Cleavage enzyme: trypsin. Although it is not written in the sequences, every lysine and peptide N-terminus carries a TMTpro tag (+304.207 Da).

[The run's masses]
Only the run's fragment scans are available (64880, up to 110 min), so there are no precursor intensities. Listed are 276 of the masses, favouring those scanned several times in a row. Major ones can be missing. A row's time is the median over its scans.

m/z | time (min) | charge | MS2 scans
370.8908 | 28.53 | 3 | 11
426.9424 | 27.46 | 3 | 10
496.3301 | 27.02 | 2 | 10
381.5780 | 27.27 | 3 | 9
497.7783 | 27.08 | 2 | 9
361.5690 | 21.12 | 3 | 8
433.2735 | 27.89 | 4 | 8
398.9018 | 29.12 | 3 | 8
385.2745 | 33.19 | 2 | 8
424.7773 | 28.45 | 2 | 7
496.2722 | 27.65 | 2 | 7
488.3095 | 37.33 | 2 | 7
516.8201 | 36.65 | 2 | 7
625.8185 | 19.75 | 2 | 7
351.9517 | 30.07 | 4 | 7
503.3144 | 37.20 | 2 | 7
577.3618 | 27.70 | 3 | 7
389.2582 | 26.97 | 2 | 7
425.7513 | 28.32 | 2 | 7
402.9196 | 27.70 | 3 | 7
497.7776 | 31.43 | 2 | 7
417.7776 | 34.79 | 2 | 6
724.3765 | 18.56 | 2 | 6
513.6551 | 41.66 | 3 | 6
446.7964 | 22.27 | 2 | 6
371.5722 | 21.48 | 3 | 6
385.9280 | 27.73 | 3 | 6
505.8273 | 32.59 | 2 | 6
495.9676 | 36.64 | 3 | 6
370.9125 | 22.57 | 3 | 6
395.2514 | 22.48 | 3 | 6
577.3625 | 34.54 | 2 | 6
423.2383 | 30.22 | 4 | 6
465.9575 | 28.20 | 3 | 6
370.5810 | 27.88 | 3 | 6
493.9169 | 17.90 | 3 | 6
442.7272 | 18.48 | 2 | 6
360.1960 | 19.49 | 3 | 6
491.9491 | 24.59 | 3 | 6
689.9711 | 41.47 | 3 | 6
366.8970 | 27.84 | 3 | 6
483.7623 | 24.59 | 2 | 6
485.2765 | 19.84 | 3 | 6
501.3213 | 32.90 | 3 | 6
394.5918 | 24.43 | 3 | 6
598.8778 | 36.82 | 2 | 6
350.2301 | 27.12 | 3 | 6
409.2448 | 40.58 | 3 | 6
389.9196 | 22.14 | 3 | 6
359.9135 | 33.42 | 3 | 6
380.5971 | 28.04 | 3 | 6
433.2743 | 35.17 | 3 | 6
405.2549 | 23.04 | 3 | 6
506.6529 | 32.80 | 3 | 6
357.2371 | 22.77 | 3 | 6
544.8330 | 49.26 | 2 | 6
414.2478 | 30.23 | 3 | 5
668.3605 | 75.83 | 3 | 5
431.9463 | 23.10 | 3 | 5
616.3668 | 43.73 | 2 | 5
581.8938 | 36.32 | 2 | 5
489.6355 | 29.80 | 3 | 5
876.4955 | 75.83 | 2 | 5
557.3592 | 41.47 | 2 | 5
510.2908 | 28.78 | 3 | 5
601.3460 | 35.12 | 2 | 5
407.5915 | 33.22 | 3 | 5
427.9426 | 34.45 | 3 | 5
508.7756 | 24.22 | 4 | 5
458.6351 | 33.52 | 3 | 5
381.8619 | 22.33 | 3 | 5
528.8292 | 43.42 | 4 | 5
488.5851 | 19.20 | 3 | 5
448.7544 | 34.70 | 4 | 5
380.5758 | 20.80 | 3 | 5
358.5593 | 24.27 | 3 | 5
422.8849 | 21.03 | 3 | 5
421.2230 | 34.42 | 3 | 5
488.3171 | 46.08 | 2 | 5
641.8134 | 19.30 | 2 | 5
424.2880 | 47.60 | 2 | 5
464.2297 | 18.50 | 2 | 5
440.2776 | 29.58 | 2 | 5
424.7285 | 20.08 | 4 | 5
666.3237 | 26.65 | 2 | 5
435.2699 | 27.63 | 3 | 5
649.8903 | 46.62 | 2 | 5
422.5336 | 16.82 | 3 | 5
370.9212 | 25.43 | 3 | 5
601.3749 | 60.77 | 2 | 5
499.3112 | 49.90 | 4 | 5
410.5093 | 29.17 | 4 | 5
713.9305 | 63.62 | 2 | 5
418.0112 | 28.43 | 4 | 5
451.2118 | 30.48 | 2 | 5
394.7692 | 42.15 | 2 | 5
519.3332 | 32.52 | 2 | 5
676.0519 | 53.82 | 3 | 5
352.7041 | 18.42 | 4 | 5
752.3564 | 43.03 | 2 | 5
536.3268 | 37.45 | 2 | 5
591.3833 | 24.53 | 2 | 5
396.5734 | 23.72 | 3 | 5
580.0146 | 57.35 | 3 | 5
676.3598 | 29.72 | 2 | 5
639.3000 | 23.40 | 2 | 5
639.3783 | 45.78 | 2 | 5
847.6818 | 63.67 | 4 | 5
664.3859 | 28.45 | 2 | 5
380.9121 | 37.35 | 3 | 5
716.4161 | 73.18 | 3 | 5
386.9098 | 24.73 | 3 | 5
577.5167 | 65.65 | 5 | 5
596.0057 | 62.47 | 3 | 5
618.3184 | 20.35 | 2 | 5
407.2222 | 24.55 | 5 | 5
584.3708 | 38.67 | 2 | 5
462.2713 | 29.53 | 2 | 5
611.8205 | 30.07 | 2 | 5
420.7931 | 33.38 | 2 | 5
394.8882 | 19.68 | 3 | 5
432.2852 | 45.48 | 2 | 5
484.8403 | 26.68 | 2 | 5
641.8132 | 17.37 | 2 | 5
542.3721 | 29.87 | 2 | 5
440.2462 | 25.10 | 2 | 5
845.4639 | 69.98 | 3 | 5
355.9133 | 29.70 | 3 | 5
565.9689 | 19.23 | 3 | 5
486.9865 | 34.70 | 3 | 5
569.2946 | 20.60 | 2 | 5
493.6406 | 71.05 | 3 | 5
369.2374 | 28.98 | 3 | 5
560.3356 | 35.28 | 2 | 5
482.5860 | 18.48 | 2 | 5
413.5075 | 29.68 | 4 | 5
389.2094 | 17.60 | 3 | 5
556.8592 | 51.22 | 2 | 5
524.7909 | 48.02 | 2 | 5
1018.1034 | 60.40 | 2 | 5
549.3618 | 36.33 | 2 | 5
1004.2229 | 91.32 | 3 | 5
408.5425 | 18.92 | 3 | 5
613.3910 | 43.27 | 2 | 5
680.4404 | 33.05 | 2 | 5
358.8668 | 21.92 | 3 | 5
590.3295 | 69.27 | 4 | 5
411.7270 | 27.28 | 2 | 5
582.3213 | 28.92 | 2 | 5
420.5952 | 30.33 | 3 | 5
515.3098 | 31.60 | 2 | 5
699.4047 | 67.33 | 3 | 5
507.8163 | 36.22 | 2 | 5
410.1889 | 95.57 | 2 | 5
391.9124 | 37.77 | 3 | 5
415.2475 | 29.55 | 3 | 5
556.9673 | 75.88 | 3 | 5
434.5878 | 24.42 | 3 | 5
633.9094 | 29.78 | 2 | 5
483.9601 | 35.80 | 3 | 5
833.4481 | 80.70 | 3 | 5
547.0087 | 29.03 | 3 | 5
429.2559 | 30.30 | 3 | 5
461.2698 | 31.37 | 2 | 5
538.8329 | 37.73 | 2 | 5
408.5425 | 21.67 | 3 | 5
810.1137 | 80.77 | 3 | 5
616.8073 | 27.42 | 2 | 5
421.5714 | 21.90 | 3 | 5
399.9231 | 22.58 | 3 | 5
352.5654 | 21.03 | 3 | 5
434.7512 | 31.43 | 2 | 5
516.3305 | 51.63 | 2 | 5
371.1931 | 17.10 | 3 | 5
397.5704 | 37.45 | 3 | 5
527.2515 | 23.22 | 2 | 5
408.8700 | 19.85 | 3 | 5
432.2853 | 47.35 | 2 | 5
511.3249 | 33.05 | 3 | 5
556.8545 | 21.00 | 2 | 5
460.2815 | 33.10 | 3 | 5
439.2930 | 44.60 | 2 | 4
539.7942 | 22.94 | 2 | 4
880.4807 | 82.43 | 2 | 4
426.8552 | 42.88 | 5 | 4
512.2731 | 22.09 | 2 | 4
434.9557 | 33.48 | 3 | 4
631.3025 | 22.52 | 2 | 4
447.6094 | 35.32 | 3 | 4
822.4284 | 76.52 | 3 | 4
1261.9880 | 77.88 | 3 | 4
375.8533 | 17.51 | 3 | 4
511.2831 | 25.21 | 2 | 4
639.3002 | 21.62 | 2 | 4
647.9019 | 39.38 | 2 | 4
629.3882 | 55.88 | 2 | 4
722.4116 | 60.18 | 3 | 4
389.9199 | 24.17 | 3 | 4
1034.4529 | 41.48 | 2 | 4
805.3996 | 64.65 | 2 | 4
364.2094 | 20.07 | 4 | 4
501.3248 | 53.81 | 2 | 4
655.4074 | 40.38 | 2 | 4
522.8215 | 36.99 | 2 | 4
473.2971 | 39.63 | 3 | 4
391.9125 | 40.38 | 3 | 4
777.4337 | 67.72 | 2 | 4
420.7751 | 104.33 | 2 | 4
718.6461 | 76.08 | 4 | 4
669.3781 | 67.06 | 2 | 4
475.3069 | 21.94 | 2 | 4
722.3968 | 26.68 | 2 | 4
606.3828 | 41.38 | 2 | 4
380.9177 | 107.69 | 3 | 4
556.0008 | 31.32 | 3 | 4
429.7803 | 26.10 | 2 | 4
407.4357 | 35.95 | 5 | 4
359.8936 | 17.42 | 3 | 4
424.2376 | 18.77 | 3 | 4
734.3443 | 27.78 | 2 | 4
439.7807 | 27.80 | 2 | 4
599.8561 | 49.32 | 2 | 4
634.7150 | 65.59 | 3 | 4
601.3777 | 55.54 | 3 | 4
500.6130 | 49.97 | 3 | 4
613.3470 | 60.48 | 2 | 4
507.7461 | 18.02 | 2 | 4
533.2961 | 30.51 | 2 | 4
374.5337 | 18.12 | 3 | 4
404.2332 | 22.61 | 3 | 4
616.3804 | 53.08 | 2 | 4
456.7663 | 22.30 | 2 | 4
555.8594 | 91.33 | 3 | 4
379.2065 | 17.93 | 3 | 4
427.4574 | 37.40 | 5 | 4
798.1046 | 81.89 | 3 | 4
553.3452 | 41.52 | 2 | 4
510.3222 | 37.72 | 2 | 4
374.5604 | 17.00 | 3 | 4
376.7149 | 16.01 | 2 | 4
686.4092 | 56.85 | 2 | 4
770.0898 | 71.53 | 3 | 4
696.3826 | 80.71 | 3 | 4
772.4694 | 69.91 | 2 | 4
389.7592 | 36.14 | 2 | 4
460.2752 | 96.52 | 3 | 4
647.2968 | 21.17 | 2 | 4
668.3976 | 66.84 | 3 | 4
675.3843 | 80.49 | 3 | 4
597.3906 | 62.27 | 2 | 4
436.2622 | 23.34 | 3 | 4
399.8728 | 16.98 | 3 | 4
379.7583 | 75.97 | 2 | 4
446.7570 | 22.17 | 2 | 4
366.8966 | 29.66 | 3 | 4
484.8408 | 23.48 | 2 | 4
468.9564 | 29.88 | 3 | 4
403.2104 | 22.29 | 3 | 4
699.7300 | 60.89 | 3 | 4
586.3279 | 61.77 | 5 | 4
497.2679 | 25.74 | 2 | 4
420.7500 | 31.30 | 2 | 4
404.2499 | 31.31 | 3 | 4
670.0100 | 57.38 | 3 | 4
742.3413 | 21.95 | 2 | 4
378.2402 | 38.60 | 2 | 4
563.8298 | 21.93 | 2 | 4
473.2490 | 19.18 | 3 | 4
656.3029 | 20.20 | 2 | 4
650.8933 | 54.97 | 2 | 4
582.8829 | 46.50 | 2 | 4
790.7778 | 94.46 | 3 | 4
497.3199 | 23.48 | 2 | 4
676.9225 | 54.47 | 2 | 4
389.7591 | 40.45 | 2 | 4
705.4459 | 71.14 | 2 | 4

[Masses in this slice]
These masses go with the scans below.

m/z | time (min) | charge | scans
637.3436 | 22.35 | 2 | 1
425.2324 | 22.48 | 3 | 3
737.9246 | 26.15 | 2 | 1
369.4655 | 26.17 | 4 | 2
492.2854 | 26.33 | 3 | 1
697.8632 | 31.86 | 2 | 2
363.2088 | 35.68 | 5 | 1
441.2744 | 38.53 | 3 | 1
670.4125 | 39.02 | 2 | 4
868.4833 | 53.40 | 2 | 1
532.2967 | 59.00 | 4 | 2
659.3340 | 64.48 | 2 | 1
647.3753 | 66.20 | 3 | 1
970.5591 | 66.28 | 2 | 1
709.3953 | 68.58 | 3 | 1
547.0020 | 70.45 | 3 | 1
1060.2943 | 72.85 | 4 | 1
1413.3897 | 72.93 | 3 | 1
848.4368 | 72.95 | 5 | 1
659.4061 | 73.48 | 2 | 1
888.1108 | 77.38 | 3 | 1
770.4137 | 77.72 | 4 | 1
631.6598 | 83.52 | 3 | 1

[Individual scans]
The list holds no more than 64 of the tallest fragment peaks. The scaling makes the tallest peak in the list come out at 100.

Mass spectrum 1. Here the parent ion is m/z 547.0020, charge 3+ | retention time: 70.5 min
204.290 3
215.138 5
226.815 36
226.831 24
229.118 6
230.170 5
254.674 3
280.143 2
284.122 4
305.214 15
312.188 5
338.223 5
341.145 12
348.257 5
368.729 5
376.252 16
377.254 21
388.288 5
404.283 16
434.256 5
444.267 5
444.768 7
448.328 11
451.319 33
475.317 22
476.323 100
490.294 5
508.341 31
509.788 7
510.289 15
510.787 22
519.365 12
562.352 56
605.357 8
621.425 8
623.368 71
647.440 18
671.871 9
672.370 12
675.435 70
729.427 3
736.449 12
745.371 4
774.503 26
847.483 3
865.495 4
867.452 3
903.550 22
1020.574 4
Peaks accounted for: y1 +K = 451.319, y2 +G = 508.341, y2^2 = 254.674, y3 +N(deam) = 623.368, y3^2 = 312.188, y4 +L = 736.449, y4^2 = 368.729, y5 +E = 865.495, b1 +V = 404.283, b3 +TG = 562.352, b4 +I = 675.435, b5 +V = 774.503, b6 +E = 903.550, y3-18 = 605.357, y5-18 = 847.483, a4 = 647.440, int VE = 229.118, intact tag = 305.214
Match: VTGIVELN(deam)GK
Assignment confidence: almost certain

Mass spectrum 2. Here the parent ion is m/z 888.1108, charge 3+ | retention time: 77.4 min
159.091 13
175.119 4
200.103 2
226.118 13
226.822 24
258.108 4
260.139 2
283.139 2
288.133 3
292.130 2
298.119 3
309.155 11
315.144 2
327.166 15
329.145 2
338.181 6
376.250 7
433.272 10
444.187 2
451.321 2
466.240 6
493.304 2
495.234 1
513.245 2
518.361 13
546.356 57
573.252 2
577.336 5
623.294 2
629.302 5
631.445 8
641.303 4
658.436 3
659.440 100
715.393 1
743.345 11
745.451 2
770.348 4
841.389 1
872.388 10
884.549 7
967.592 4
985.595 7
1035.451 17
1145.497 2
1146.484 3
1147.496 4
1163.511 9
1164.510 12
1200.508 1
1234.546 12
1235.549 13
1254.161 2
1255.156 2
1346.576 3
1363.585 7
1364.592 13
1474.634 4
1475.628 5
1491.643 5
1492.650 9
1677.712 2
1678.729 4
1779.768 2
Peaks accounted for: y1 +R = 175.119, y2 +Y = 338.181, y3 +Q = 466.240, y4 +Y = 629.302, y5 +N = 743.345, y6 +E = 872.388, y7 +Y = 1035.451, y8 +Q = 1163.511, y9 +A = 1234.546, y10 +E = 1363.585, y11 +Q = 1491.643, y12 +W = 1677.712, b1 +A = 376.250, b2 +G = 433.272, b3 +L = 546.356, b4 +I = 659.440, b6 +PQ = 884.549, b7 +T = 985.595, y8-18 = 1145.497, y8-17 = 1146.484, y8-18^2 = 573.252, b7-18 = 967.592, a3 = 518.361, a4 = 631.445, int AQ = 200.103, int PQ = 226.118, int QE = 258.108, int TW-28 = 260.139, int TW = 288.133, int QY = 292.130, int PQT-18 = 309.155, int WQ = 315.144, int PQT = 327.166, int QEA = 329.145, int WQE = 444.187, int PQTW = 513.245, int PQTWQ = 641.303, int PQTWQE = 770.348, W immonium = 159.091, y8-17 M+1 = 1147.496, y8 M+1 = 1164.510, y9 M+1 = 1235.549, y11 M+1 = 1492.650, y12 M+1 = 1678.729
Match: AGLIPQTWQEAQYENYQYR
Assignment confidence: almost certain

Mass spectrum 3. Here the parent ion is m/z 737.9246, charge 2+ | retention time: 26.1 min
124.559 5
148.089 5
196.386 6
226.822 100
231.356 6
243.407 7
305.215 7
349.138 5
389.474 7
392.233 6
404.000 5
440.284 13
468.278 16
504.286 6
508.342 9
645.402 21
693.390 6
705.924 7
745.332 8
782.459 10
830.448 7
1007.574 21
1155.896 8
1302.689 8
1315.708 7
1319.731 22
Peaks accounted for: y2 +GK = 508.342, y3 +H = 645.402, y4 +H = 782.459, y6 +PQ = 1007.574, y6^2 = 504.286, b1 +Y = 468.278, b3 +PQ = 693.390, b4 +H = 830.448, a1 = 440.284, intact tag = 305.215
Match: YPQHHGK
Assignment confidence: highly likely

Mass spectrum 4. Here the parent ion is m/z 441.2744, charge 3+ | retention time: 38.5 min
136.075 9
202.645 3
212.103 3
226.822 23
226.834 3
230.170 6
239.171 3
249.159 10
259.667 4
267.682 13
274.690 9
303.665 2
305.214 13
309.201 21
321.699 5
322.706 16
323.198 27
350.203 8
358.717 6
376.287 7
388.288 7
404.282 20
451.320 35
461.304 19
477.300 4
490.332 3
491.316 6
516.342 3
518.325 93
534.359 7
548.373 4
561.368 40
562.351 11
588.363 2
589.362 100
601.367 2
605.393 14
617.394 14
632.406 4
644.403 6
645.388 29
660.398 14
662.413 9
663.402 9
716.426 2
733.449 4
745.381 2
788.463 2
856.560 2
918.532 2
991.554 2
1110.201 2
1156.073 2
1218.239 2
Peaks accounted for: y1 +K = 451.320, y2 +T(-h2o) = 534.359, y2^2 = 267.682, y3 +Q = 662.413, y4 +A = 733.449, y7 +GGA = 918.532, b1 +V = 404.282, b2 +G = 461.304, b3 +G = 518.325, b4 +A = 589.362, b5 +A = 660.398, b6 +Q = 788.463, y2-18 = 516.342, y3-18 = 644.403, y3-17 = 645.388, y3-18^2 = 322.706, y3-17^2 = 323.198, y4-17 = 716.426, y4-17^2 = 358.717, a1 = 376.287, a3 = 490.332, a4 = 561.368, a5 = 632.406, int QT(-h2o) = 212.103, intact tag = 305.214
Match: VGGAAQT(-h2o)K
Assignment confidence: highly likely

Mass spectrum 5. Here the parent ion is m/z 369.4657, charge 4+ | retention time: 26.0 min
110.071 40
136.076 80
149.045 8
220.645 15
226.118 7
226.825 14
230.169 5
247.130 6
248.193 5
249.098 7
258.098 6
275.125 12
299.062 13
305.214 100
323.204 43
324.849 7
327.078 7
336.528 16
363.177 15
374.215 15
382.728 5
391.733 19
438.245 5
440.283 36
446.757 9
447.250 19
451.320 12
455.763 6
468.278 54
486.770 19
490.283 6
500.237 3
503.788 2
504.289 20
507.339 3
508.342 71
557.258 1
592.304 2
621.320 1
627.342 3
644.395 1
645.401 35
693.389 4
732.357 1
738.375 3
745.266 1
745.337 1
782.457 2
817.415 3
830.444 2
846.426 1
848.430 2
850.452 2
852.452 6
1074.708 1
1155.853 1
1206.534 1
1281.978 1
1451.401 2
The same neutral mass as scan 3, in a different charge state and at about the same time. Shared peaks include that scan's b1, b3, b4, y2, y3, y4 and y6^2.
Peaks accounted for: y1 +K = 451.320, y2 +G = 508.342, y3 +H = 645.401, y3^2 = 323.204, y4 +H = 782.457, y4^2 = 391.733, y5^2 +Q = 455.763, y6^2 +P = 504.289, y6^3 = 336.528, b1 +Y = 468.278, b3 +PQ = 693.389, b4 +H = 830.444, y5-17^2 = 447.250, a1 = 440.283, int PQ = 226.118, int HH-28 = 247.130, int HH = 275.125, int PQH = 363.177, int PQHH = 500.237, int PQHHG = 557.258, H immonium = 110.071, Y immonium = 136.076, intact tag = 305.214
Match: YPQHHGK
Assignment confidence: almost certain

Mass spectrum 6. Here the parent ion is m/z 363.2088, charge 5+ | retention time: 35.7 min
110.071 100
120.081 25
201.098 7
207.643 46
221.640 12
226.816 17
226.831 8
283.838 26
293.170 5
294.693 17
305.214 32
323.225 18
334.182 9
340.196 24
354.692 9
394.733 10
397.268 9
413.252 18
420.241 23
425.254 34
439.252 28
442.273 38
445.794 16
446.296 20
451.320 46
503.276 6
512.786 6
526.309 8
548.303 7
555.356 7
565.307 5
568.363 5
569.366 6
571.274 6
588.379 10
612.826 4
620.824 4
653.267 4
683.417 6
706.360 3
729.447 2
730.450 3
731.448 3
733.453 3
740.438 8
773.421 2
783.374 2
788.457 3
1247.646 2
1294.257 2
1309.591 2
Peaks accounted for: y1 +K = 451.320, y2 +H = 588.379, y2^2 = 294.693, y4 +AE = 788.457, y4^2 = 394.733, y7^2 +GHF = 565.307, b1 +H = 442.273, b1^2 = 221.640, b2 +L = 555.356, b3 +Q = 683.417, b4 +G = 740.438, b5^2 +H = 439.252, b5^3 = 293.170, b6^2 +F = 512.786, b7^2 +A = 548.303, b8^2 +E = 612.826, y8-17^2 = 620.824, H immonium = 110.071, F immonium = 120.081, intact tag = 305.214
Match: HLQGHFAEHK
Assignment confidence: almost certain

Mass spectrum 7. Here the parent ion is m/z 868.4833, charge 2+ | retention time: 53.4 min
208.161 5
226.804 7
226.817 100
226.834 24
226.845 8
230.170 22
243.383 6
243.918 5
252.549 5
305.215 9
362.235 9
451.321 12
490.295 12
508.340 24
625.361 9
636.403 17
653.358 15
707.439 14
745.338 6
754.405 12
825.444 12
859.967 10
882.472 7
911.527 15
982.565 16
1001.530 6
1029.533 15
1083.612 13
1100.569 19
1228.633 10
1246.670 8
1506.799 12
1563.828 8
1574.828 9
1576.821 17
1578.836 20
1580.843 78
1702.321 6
Peaks accounted for: y1 +K = 451.321, y2 +G = 508.340, y3 +Q = 636.403, y4 +A = 707.439, y6 +GF = 911.527, y7 +A = 982.565, y8 +T = 1083.612, y9 +Y = 1246.670, b1 +G = 362.235, b2 +Q = 490.295, b3 +Y = 653.358, b4 +T = 754.405, b5 +A = 825.444, b6 +G = 882.472, b7 +F = 1029.533, b8 +A = 1100.569, b9 +Q = 1228.633, a3 = 625.361, p-17^2 = 859.967, intact tag = 305.215
Match: GQYTAGFAQGK
Assignment confidence: almost certain

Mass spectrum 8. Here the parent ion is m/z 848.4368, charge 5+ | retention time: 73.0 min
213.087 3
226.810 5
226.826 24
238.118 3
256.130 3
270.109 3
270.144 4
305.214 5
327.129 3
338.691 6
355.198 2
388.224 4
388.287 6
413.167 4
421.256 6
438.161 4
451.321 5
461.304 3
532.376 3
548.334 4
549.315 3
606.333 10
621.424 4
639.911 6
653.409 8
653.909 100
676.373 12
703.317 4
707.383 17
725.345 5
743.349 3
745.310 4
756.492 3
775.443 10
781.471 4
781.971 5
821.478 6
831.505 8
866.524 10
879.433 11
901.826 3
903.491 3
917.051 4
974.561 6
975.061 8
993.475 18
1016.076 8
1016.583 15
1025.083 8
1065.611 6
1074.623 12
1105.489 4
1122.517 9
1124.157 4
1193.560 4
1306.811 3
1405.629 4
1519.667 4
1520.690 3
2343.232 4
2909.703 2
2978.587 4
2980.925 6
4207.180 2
Peaks accounted for: y3 +FVR = 421.256, y4 +Q = 549.315, y5 +G = 606.333, y6 +T = 707.383, y8 +GD = 879.433, y9 +N = 993.475, y10 +E = 1122.517, y11 +A = 1193.560, y13 +PD = 1405.629, y13^2 = 703.317, y15 +GG = 1519.667, b3 +GWQ = 676.373, b4 +V = 775.443, b6 +VK = 1306.811, b6^2 = 653.909, b9^2 +PGT = 781.471, b11^2 +VA = 866.524, b12^2 +T = 917.051, b13^2 +D = 974.561, b14^2 +T = 1025.083, b15^2 +V = 1074.623, b16^2 +V = 1124.157, y10-17 = 1105.489, b14-18^2 = 1016.076, b15-18^2 = 1065.611, int PD = 213.087, int PGT-18 = 238.118, int PGT = 256.130, int GPD = 270.109, int GGPD = 327.129, int PGTV = 355.198, int PDAE = 413.167, int VK = 532.376, intact tag = 305.214, b9^2 M+1 = 781.971, b13^2 M+1 = 975.061, b14-18^2 M+1 = 1016.583
Match: GWQVVKPGTVATDTVVNTGAEGGPDAENGDTGQFVR
Assignment confidence: almost certain

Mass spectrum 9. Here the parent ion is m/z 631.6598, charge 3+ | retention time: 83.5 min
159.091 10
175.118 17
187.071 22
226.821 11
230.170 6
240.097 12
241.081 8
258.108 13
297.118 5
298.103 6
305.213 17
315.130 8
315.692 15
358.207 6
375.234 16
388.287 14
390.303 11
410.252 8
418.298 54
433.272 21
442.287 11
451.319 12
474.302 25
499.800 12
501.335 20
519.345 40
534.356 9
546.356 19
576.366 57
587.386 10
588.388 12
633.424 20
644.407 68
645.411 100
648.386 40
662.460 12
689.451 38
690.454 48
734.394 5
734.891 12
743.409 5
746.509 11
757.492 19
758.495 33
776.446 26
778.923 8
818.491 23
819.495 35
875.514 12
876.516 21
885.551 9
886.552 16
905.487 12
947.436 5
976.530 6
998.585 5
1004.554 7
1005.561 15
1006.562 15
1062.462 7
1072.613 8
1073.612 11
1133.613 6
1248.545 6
Peaks accounted for: y1 +R = 175.118, y7 = 947.436, y8 +D = 1062.462, y9 +W = 1248.545, b1 +Q = 433.272, b2 +I = 546.356, W immonium = 159.091, intact tag = 305.213
Match: QIVWDEFIDMHR
Assignment confidence: highly likely
Probable second peptide in the scan: LTGLEGEQLGIVSLR [z=3] - y3 = 375.234, y4 = 474.302, b2 = 519.345, b3 = 576.366, y5 = 587.386, y6 = 644.407, b4 = 689.451, y7 = 757.492, b5 = 818.491, b6 = 875.514, y8 = 885.551, b7 = 1004.554

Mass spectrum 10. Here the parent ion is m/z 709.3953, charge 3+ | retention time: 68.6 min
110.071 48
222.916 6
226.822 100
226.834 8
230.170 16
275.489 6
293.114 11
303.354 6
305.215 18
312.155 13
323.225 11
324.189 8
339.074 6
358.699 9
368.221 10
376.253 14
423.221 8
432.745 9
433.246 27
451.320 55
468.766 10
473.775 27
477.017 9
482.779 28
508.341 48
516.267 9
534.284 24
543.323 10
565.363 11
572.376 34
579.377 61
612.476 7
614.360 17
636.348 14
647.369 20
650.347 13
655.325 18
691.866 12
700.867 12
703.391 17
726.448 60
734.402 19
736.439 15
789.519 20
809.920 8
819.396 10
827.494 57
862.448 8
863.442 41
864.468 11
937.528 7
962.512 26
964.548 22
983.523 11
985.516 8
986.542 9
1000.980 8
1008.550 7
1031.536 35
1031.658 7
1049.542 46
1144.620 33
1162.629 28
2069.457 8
Peaks accounted for: y1 +K = 451.320, y2 +G = 508.341, y3 +A = 579.377, y4 +F = 726.448, y5 +T = 827.494, y6 +H = 964.548, y6^2 = 482.779, b2 +ND = 534.284, b3 +L = 647.369, b4 +S = 734.402, b5 +E = 863.442, b6 +V = 962.512, b7 +S = 1049.542, b8 +L = 1162.629, b9^2 +H = 650.347, b10^2 +T = 700.867, b12^2 +FA = 809.920, y6-18^2 = 473.775, b7-18 = 1031.536, b8-18 = 1144.620, b10-18^2 = 691.866, p-18^3 = 703.391, H immonium = 110.071, intact tag = 305.215
Match: NDLSEVSLHTFAGK
Assignment confidence: almost certain

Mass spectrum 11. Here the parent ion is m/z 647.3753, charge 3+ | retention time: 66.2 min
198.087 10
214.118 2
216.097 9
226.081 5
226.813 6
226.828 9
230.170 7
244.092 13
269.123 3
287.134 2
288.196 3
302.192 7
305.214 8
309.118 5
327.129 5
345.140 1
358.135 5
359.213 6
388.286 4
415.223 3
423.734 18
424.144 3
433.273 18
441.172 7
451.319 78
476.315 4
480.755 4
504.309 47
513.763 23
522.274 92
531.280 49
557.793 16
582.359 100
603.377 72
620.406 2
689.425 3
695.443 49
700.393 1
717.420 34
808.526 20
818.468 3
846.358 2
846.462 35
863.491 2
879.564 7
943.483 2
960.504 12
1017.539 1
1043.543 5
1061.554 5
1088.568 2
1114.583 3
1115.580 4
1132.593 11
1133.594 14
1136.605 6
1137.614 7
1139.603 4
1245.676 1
Peaks accounted for: y1 +K = 451.319, y2 +M = 582.359, y3 +L = 695.443, y4 +L = 808.526, y5 +A = 879.564, b1 +Q = 433.273, b2 +A = 504.309, b3 +V = 603.377, b4 +N = 717.420, b5 +E = 846.462, b6 +N = 960.504, b7 +T = 1061.554, b8 +A = 1132.593, b9 +L = 1245.676, b4-17 = 700.393, b6-17 = 943.483, b7-18 = 1043.543, b8-18 = 1114.583, a2 = 476.315, a4 = 689.425, a5 = 818.468, int NT-18 = 198.087, int VN = 214.118, int NT = 216.097, int NE-18 = 226.081, int NE = 244.092, int NTA-18 = 269.123, int NTA = 287.134, int ENT-18 = 327.129, int ENT = 345.140, int NEN = 358.135, intact tag = 305.214, b8-18 M+1 = 1115.580, b8 M+1 = 1133.594
Match: QAVNENTALLMK
Assignment confidence: almost certain

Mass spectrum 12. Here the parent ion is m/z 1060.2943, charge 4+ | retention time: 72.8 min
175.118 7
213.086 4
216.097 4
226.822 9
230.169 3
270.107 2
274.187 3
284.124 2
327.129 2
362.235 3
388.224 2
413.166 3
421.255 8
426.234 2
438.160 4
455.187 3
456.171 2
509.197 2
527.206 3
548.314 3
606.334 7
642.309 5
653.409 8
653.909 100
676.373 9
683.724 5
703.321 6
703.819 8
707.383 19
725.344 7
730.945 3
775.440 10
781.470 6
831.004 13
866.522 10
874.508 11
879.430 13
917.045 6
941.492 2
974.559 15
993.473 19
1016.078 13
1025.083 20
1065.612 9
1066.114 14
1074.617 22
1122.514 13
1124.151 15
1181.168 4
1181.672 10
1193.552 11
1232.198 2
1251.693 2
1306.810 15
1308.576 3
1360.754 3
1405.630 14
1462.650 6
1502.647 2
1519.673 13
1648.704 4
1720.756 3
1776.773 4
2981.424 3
Same neutral mass as scan 8, at another charge and at about the same time. Recurring here: scan 8's y6, y8, y9, y10, y11, y13, y13^2 and y15.
Peaks accounted for: y1 +R = 175.118, y2 +V = 274.187, y3 +F = 421.255, y5 +GQ = 606.334, y6 +T = 707.383, y8 +GD = 879.430, y9 +N = 993.473, y10 +E = 1122.514, y11 +A = 1193.552, y12 +D = 1308.576, y13 +P = 1405.630, y13^2 = 703.321, y14 +G = 1462.650, y15 +G = 1519.673, y16 +E = 1648.704, y18 +GA = 1776.773, b1 +G = 362.235, b2 +W = 548.314, b3 +Q = 676.373, b4 +V = 775.440, b5 +V = 874.508, b6 +K = 1306.810, b6^2 = 653.909, b8^2 +PG = 730.945, b9^2 +T = 781.470, b10^2 +V = 831.004, b11^2 +A = 866.522, b12^2 +T = 917.045, b13^2 +D = 974.559, b14^2 +T = 1025.083, b15^2 +V = 1074.617, b16^2 +V = 1124.151, b17^2 +N = 1181.168, y15-17 = 1502.647, b14-18^2 = 1016.078, b15-18^2 = 1065.612, b19-17^2 = 1251.693, int PD = 213.086, int NT = 216.097, int GPD = 270.107, int PDA = 284.124, int GGPD = 327.129, int PDAE = 413.166, int PGTVA = 426.234, int PDAEN = 527.206, y13^2 M+1 = 703.819, b15-18^2 M+1 = 1066.114, b17^2 M+1 = 1181.672
Match: GWQVVKPGTVATDTVVNTGAEGGPDAENGDTGQFVR
Assignment confidence: almost certain

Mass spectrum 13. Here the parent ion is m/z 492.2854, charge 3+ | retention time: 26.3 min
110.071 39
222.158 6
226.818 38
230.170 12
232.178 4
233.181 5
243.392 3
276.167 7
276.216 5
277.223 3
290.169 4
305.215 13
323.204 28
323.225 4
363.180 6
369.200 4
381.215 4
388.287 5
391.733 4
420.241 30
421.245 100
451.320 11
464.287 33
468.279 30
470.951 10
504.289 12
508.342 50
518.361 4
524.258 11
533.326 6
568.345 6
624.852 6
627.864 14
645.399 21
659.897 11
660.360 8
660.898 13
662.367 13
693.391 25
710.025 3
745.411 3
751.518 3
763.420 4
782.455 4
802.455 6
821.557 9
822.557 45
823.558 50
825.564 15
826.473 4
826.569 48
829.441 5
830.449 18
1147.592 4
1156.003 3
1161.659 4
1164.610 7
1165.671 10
The same neutral mass as scan 3, at another charge and at about the same time. Recurring here: scan 3's b1, b3, b4, y2, y3, y4 and y6^2.
Peaks accounted for: y1 +K = 451.320, y2 +G = 508.342, y3 +H = 645.399, y3^2 = 323.204, y4 +H = 782.455, y4^2 = 391.733, y6^2 +PQ = 504.289, b1 +Y = 468.279, b3 +PQ = 693.391, b4 +H = 830.449, a4 = 802.455, int PQH = 363.180, H immonium = 110.071, intact tag = 305.215
Match: YPQHHGK
Assignment confidence: almost certain

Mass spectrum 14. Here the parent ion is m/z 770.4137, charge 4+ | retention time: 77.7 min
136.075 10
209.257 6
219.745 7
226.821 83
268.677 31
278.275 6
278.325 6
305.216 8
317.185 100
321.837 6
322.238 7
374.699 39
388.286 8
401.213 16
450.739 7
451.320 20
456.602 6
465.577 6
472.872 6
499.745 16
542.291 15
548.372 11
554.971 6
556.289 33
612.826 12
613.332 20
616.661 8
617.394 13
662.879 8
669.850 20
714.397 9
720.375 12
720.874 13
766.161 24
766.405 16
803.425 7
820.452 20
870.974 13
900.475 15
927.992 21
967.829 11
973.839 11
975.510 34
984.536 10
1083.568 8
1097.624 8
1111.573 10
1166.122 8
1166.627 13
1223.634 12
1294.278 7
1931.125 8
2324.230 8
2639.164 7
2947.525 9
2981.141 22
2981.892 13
Peaks accounted for: y3 +PER = 401.213, y6 +TYK = 1097.624, y8^2 +NL = 662.879, y11^2 +VSE = 820.452, y12^2 +T = 870.974, y13^2 +N = 927.992, y14^2 +L = 984.536, y17^2 +YSI = 1166.122, y18^2 +D = 1223.634, b3^2 +RGN(deam) = 317.185, b4^2 +D = 374.699, b6^2 +YS = 499.745, b7 +I = 1111.573, b7^2 = 556.289, b8^2 +L = 612.826, b9^2 +N = 669.850, b10^2 +T = 720.375, a7 = 1083.568, p-17^4 = 766.161, Y immonium = 136.075, intact tag = 305.216, b10^2 M+1 = 720.874, p-17^4 M+1 = 766.405, y17^2 M+1 = 1166.627
Match: RGN(deam)DYSILNTVSENLTYKPER
Assignment confidence: almost certain

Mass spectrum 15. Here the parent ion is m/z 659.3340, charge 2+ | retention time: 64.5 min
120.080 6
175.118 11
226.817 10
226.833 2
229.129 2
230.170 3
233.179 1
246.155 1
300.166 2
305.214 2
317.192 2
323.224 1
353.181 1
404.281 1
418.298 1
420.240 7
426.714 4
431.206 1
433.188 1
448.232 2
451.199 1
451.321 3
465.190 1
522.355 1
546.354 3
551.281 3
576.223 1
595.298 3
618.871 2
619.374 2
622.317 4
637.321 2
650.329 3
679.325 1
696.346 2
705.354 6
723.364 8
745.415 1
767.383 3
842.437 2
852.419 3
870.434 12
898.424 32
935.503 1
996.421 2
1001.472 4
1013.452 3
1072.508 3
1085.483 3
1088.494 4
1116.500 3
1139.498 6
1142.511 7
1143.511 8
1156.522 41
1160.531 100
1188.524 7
Peaks accounted for: y1 +R = 175.118, y2 +A = 246.155, y3 +A = 317.192, y4 +M = 448.232, y5 +F = 595.298, y6 +T = 696.346, y7 +A = 767.383, y8 +M = 898.424, b1 +D = 420.240, b2 +M = 551.281, b3 +A = 622.317, b4 +T = 723.364, b5 +F = 870.434, b6 +M = 1001.472, b7 +A = 1072.508, y2-17 = 229.129, y3-17 = 300.166, y4-17 = 431.206, y6-17 = 679.325, b4-18 = 705.354, b5-18 = 852.419, a5 = 842.437, p-18^2 = 650.329, int MATF = 451.199, F immonium = 120.080, intact tag = 305.214
Match: DMATFMAAR
Assignment confidence: almost certain

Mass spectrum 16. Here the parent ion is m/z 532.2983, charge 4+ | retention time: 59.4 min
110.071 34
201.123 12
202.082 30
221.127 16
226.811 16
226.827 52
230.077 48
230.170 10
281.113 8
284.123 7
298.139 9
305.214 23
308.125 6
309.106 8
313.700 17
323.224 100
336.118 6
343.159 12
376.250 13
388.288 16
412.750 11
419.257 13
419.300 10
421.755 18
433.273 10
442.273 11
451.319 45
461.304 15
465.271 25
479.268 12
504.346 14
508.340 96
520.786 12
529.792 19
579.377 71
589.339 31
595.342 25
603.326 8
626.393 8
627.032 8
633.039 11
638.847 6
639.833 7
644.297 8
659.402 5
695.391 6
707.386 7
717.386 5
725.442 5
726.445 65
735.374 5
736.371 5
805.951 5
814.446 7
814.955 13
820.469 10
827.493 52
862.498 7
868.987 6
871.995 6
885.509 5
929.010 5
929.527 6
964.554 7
Same neutral mass as scan 10, at another charge, but 9 min earlier. Recurring here: scan 10's y1, y2, y3, y4, y5 and y6.
Peaks accounted for: y1 +K = 451.319, y2 +G = 508.340, y3 +A = 579.377, y4 +F = 726.445, y5 +T = 827.493, y6 +H = 964.554, b1 +N = 419.257, H immonium = 110.071, intact tag = 305.214
Match: NDLSEVSLHTFAGK
Assignment confidence: almost certain

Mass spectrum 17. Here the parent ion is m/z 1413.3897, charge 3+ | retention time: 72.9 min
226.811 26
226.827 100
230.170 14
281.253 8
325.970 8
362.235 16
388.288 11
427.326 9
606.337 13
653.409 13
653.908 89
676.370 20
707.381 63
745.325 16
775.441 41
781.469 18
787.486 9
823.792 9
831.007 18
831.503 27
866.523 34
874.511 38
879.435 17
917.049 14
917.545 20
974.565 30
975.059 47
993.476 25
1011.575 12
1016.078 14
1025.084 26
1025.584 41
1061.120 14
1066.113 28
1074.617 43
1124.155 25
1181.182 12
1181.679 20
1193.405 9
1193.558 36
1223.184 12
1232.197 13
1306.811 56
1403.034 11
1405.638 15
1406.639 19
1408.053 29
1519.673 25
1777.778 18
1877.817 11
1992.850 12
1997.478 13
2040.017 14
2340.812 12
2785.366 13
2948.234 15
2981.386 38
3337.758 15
The same neutral mass as scan 8, in a different charge state and at about the same time. The peaks in common include that scan's b16^2, y5, y6, y8, y9, y11, y13 and y15.
Peaks accounted for: y5 = 606.337, y6 +T = 707.381, y8 +GD = 879.435, y9 +N = 993.476, y11 +AE = 1193.558, y13 +PD = 1405.638, y15 +GG = 1519.673, y19 = 1877.817, b1 +G = 362.235, b3 +WQ = 676.370, b4 +V = 775.441, b5 +V = 874.511, b6 +K = 1306.811, b6^2 = 653.908, b9^2 +PGT = 781.469, b10^2 +V = 831.007, b11^2 +A = 866.523, b12^2 +T = 917.049, b13^2 +D = 974.565, b14^2 +T = 1025.084, b15^2 +V = 1074.617, b16^2 +V = 1124.155, b17^2 +N = 1181.182, b14-18^2 = 1016.078, b15-17^2 = 1066.113, b18-17^2 = 1223.184, b10^2 M+1 = 831.503, b12^2 M+1 = 917.545, b13^2 M+1 = 975.059, b14^2 M+1 = 1025.584, b17^2 M+1 = 1181.679, y13 M+1 = 1406.639
Match: GWQVVKPGTVATDTVVNTGAEGGPDAENGDTGQFVR
Assignment confidence: almost certain

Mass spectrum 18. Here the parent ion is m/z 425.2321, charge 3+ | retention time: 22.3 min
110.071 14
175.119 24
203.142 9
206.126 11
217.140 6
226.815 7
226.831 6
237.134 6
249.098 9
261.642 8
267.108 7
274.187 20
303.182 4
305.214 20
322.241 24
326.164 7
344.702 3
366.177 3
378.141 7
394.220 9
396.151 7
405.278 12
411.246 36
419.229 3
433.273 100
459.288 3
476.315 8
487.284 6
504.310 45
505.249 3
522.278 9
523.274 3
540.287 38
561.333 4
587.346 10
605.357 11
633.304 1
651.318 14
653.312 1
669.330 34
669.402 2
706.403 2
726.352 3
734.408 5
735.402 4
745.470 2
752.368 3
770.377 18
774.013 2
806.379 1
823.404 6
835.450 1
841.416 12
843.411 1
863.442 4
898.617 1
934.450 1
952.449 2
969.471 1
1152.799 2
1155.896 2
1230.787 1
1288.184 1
Peaks accounted for: y1 +R = 175.119, y2 +V = 274.187, y3 +H = 411.246, y3^2 = 206.126, y4 +E = 540.287, y5 +E = 669.330, y6 +T = 770.377, y7 +A = 841.416, b1 +Q = 433.273, b2 +A = 504.310, b3 +T = 605.357, b5 +EE = 863.442, y3-17 = 394.220, y4-18 = 522.278, y4-18^2 = 261.642, y5-18 = 651.318, y5-18^2 = 326.164, y6-18 = 752.368, y7-18 = 823.404, b2-17 = 487.284, b3-18 = 587.346, a1 = 405.278, a2 = 476.315, a5 = 835.450, p-18^3 = 419.229, int HV = 237.134, int EH-18 = 249.098, int EH = 267.108, int EHV = 366.177, int EEH-18 = 378.141, int EEH = 396.151, H immonium = 110.071, intact tag = 305.214
Match: QATEEHVR
Assignment confidence: almost certain

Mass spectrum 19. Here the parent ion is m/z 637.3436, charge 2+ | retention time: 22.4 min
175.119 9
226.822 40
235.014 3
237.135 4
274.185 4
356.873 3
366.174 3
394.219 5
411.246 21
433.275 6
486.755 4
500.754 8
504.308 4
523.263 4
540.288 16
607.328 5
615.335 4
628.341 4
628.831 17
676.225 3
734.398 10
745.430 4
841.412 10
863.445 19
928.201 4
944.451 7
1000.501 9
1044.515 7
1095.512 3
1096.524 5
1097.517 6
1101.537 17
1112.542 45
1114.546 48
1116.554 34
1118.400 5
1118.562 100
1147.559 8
Same neutral mass as scan 18, in a different charge state and at about the same time. Shared peaks include scan 18's b1, b2, b5, y1, y2, y3, y4 and y7.
Peaks accounted for: y1 +R = 175.119, y2 +V = 274.185, y3 +H = 411.246, y4 +E = 540.288, y7 +ATE = 841.412, b1 +Q = 433.275, b2 +A = 504.308, b4 +TE = 734.398, b5 +E = 863.445, b6 +H = 1000.501, b6^2 = 500.754, y3-17 = 394.219, y4-17 = 523.263, p-18^2 = 628.341, p-17^2 = 628.831, int EHV = 366.174
Match: QATEEHVR
Assignment confidence: almost certain

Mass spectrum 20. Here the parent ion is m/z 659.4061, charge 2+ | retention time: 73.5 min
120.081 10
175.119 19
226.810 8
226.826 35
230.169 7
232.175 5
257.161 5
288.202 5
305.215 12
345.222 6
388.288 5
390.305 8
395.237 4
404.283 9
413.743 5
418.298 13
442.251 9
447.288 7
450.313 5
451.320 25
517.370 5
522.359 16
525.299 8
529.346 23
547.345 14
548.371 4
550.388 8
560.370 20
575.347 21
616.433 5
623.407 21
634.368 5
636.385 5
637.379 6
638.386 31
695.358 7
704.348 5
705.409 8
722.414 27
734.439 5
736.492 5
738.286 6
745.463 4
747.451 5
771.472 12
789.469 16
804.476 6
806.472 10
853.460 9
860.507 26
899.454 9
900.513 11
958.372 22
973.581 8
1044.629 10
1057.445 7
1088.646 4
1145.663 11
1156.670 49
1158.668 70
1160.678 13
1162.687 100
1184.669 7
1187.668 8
Peaks accounted for: y1 +R = 175.119, y3 +AV = 345.222, y5 +AI = 529.346, y7 +IE = 771.472, y8 +E = 900.513, b1 +I = 418.298, b2 +E = 547.345, b4 +IE = 789.469, b5 +A = 860.507, b6 +I = 973.581, b7 +A = 1044.629, y2-17 = 257.161, y8-17^2 = 442.251, a1 = 390.305, intact tag = 305.215
Match: IEIEAIAVR
Assignment confidence: more likely than not
Alternatives: LEIEAIAVR [less likely]
Probable second peptide in the scan: VGNFMDDSAITAK [z=3] - y1 = 451.320, y2 = 522.359, b3 = 575.347, y3 = 623.407, b4 = 722.414, y4 = 736.492, b5 = 853.460

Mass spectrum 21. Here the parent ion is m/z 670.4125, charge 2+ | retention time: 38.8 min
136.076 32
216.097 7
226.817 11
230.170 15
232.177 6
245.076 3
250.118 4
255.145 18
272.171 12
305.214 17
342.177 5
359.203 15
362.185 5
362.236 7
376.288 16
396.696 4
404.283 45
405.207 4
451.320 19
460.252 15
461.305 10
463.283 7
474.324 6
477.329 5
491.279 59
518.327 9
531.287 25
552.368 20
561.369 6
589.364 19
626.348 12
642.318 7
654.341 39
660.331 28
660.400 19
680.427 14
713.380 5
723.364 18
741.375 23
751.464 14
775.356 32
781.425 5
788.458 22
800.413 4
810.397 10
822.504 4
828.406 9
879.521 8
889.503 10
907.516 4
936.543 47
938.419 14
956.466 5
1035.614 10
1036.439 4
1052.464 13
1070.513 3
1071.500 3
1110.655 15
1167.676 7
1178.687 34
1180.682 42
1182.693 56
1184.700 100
Relative to scan 4, the neutral mass is about 18.01 Da heavier. Shared peaks include scan 4's b1, b2, b3, b4, b5, b6 and y1. Shifted by that mass: that scan's y2 to 552.368, y3 to 680.427, y4 to 751.464, y7 to 936.543.
Peaks accounted for: y1 +K = 451.320, y2 +T = 552.368, y3 +Q = 680.427, y4 +A = 751.464, y5 +A = 822.504, y6 +G = 879.521, y7 +G = 936.543, b1 +V = 404.283, b2 +G = 461.305, b3 +G = 518.327, b4 +A = 589.364, b5 +A = 660.400, b6 +Q = 788.458, b7 +T = 889.503, a1 = 376.288, a4 = 561.369, intact tag = 305.214
Match: VGGAAQTK
Assignment confidence: almost certain
Probable second peptide in the scan: GEYSSQNYDEATSPR [z=3] - y2 = 272.171, y3 = 359.203, y4 = 460.252, b2 = 491.279, y5 = 531.287, b3 = 654.341, y6 = 660.331, b4 = 741.375, y7 = 775.356, b5 = 828.406, y8 = 938.419, b6 = 956.466, y9 = 1052.464, b7 = 1070.513

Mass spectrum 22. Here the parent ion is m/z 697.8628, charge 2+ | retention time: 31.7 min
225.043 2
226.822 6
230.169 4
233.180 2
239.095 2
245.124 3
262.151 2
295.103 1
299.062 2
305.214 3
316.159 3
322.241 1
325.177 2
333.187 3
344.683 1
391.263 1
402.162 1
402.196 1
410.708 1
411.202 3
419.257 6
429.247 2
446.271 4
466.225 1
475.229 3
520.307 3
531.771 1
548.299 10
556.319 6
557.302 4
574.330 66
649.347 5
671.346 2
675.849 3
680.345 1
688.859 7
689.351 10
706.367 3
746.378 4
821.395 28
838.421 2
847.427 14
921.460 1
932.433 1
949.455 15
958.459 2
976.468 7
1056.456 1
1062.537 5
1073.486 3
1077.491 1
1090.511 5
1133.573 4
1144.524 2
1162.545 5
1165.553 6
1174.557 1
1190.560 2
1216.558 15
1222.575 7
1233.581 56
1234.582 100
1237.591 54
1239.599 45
Peaks accounted for: y2 +SR = 262.151, y3 +A = 333.187, y4 +L = 446.271, y5 +Q = 574.330, y6 +D = 689.351, y7 +G = 746.378, y8 +T = 847.427, y9 +E = 976.468, b1 +N = 419.257, b2 +E = 548.299, b3 +T = 649.347, b4 +G = 706.367, b5 +D = 821.395, b6 +Q = 949.455, b7 +L = 1062.537, b8 +A = 1133.573, y2-17 = 245.124, y3-17 = 316.159, y4-17 = 429.247, y5-18 = 556.319, y5-17 = 557.302, y6-18 = 671.346, y9-18 = 958.459, b6-17 = 932.433, a1 = 391.263, a2 = 520.307, a6 = 921.460, p-18^2 = 688.859, int TGDQ = 402.162, intact tag = 305.214
Match: NETGDQLASR
Assignment confidence: almost certain

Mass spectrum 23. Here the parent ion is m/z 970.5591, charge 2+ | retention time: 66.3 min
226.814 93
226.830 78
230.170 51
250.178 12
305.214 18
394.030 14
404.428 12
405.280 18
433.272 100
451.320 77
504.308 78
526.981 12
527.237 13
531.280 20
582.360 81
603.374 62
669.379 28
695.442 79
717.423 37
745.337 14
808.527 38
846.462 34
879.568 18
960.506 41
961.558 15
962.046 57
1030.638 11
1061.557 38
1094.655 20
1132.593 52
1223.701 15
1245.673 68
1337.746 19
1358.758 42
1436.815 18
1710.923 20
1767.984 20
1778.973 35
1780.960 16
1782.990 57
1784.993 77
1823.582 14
The same neutral mass as scan 11, in a different charge state and at about the same time. The peaks in common include scan 11's b7, b8, b9, y1, y2, y3, y4 and y5.
Peaks accounted for: y1 +K = 451.320, y2 +M = 582.360, y3 +L = 695.442, y4 +L = 808.527, y5 +A = 879.568, y7 +NT = 1094.655, y8 +E = 1223.701, y9 +N = 1337.746, y9^2 = 669.379, y10 +V = 1436.815, b1 +Q = 433.272, b2 +A = 504.308, b3 +V = 603.374, b4 +N = 717.423, b5 +E = 846.462, b6 +N = 960.506, b7 +T = 1061.557, b8 +A = 1132.593, b9 +L = 1245.673, b10 +L = 1358.758, a1 = 405.280, p-18^2 = 961.558, p-17^2 = 962.046, intact tag = 305.214
Match: QAVNENTALLMK
Assignment confidence: almost certain

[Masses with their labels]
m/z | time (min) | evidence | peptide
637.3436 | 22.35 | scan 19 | QATEEHVR
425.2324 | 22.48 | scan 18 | QATEEHVR
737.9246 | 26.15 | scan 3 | YPQHHGK
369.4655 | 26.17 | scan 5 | YPQHHGK
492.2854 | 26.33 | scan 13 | YPQHHGK
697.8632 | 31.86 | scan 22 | NETGDQLASR
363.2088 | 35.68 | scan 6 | HLQGHFAEHK
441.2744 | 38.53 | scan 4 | VGGAAQT(-h2o)K
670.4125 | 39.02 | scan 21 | VGGAAQTK
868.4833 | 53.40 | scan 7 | GQYTAGFAQGK
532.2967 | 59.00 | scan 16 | NDLSEVSLHTFAGK
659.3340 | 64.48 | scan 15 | DMATFMAAR
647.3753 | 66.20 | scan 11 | QAVNENTALLMK
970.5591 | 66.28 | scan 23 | QAVNENTALLMK
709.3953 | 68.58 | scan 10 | NDLSEVSLHTFAGK
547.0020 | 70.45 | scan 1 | VTGIVELN(deam)GK
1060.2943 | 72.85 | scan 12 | GWQVVKPGTVATDTVVNTGAEGGPDAENGDTGQFVR
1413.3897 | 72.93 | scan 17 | GWQVVKPGTVATDTVVNTGAEGGPDAENGDTGQFVR
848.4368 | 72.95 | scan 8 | GWQVVKPGTVATDTVVNTGAEGGPDAENGDTGQFVR
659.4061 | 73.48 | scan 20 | IEIEAIAVR (I or L uncertain)
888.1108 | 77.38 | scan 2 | AGLIPQTWQEAQYENYQYR
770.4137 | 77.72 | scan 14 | RGN(deam)DYSILNTVSENLTYKPER
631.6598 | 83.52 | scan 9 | QIVWDEFIDMHR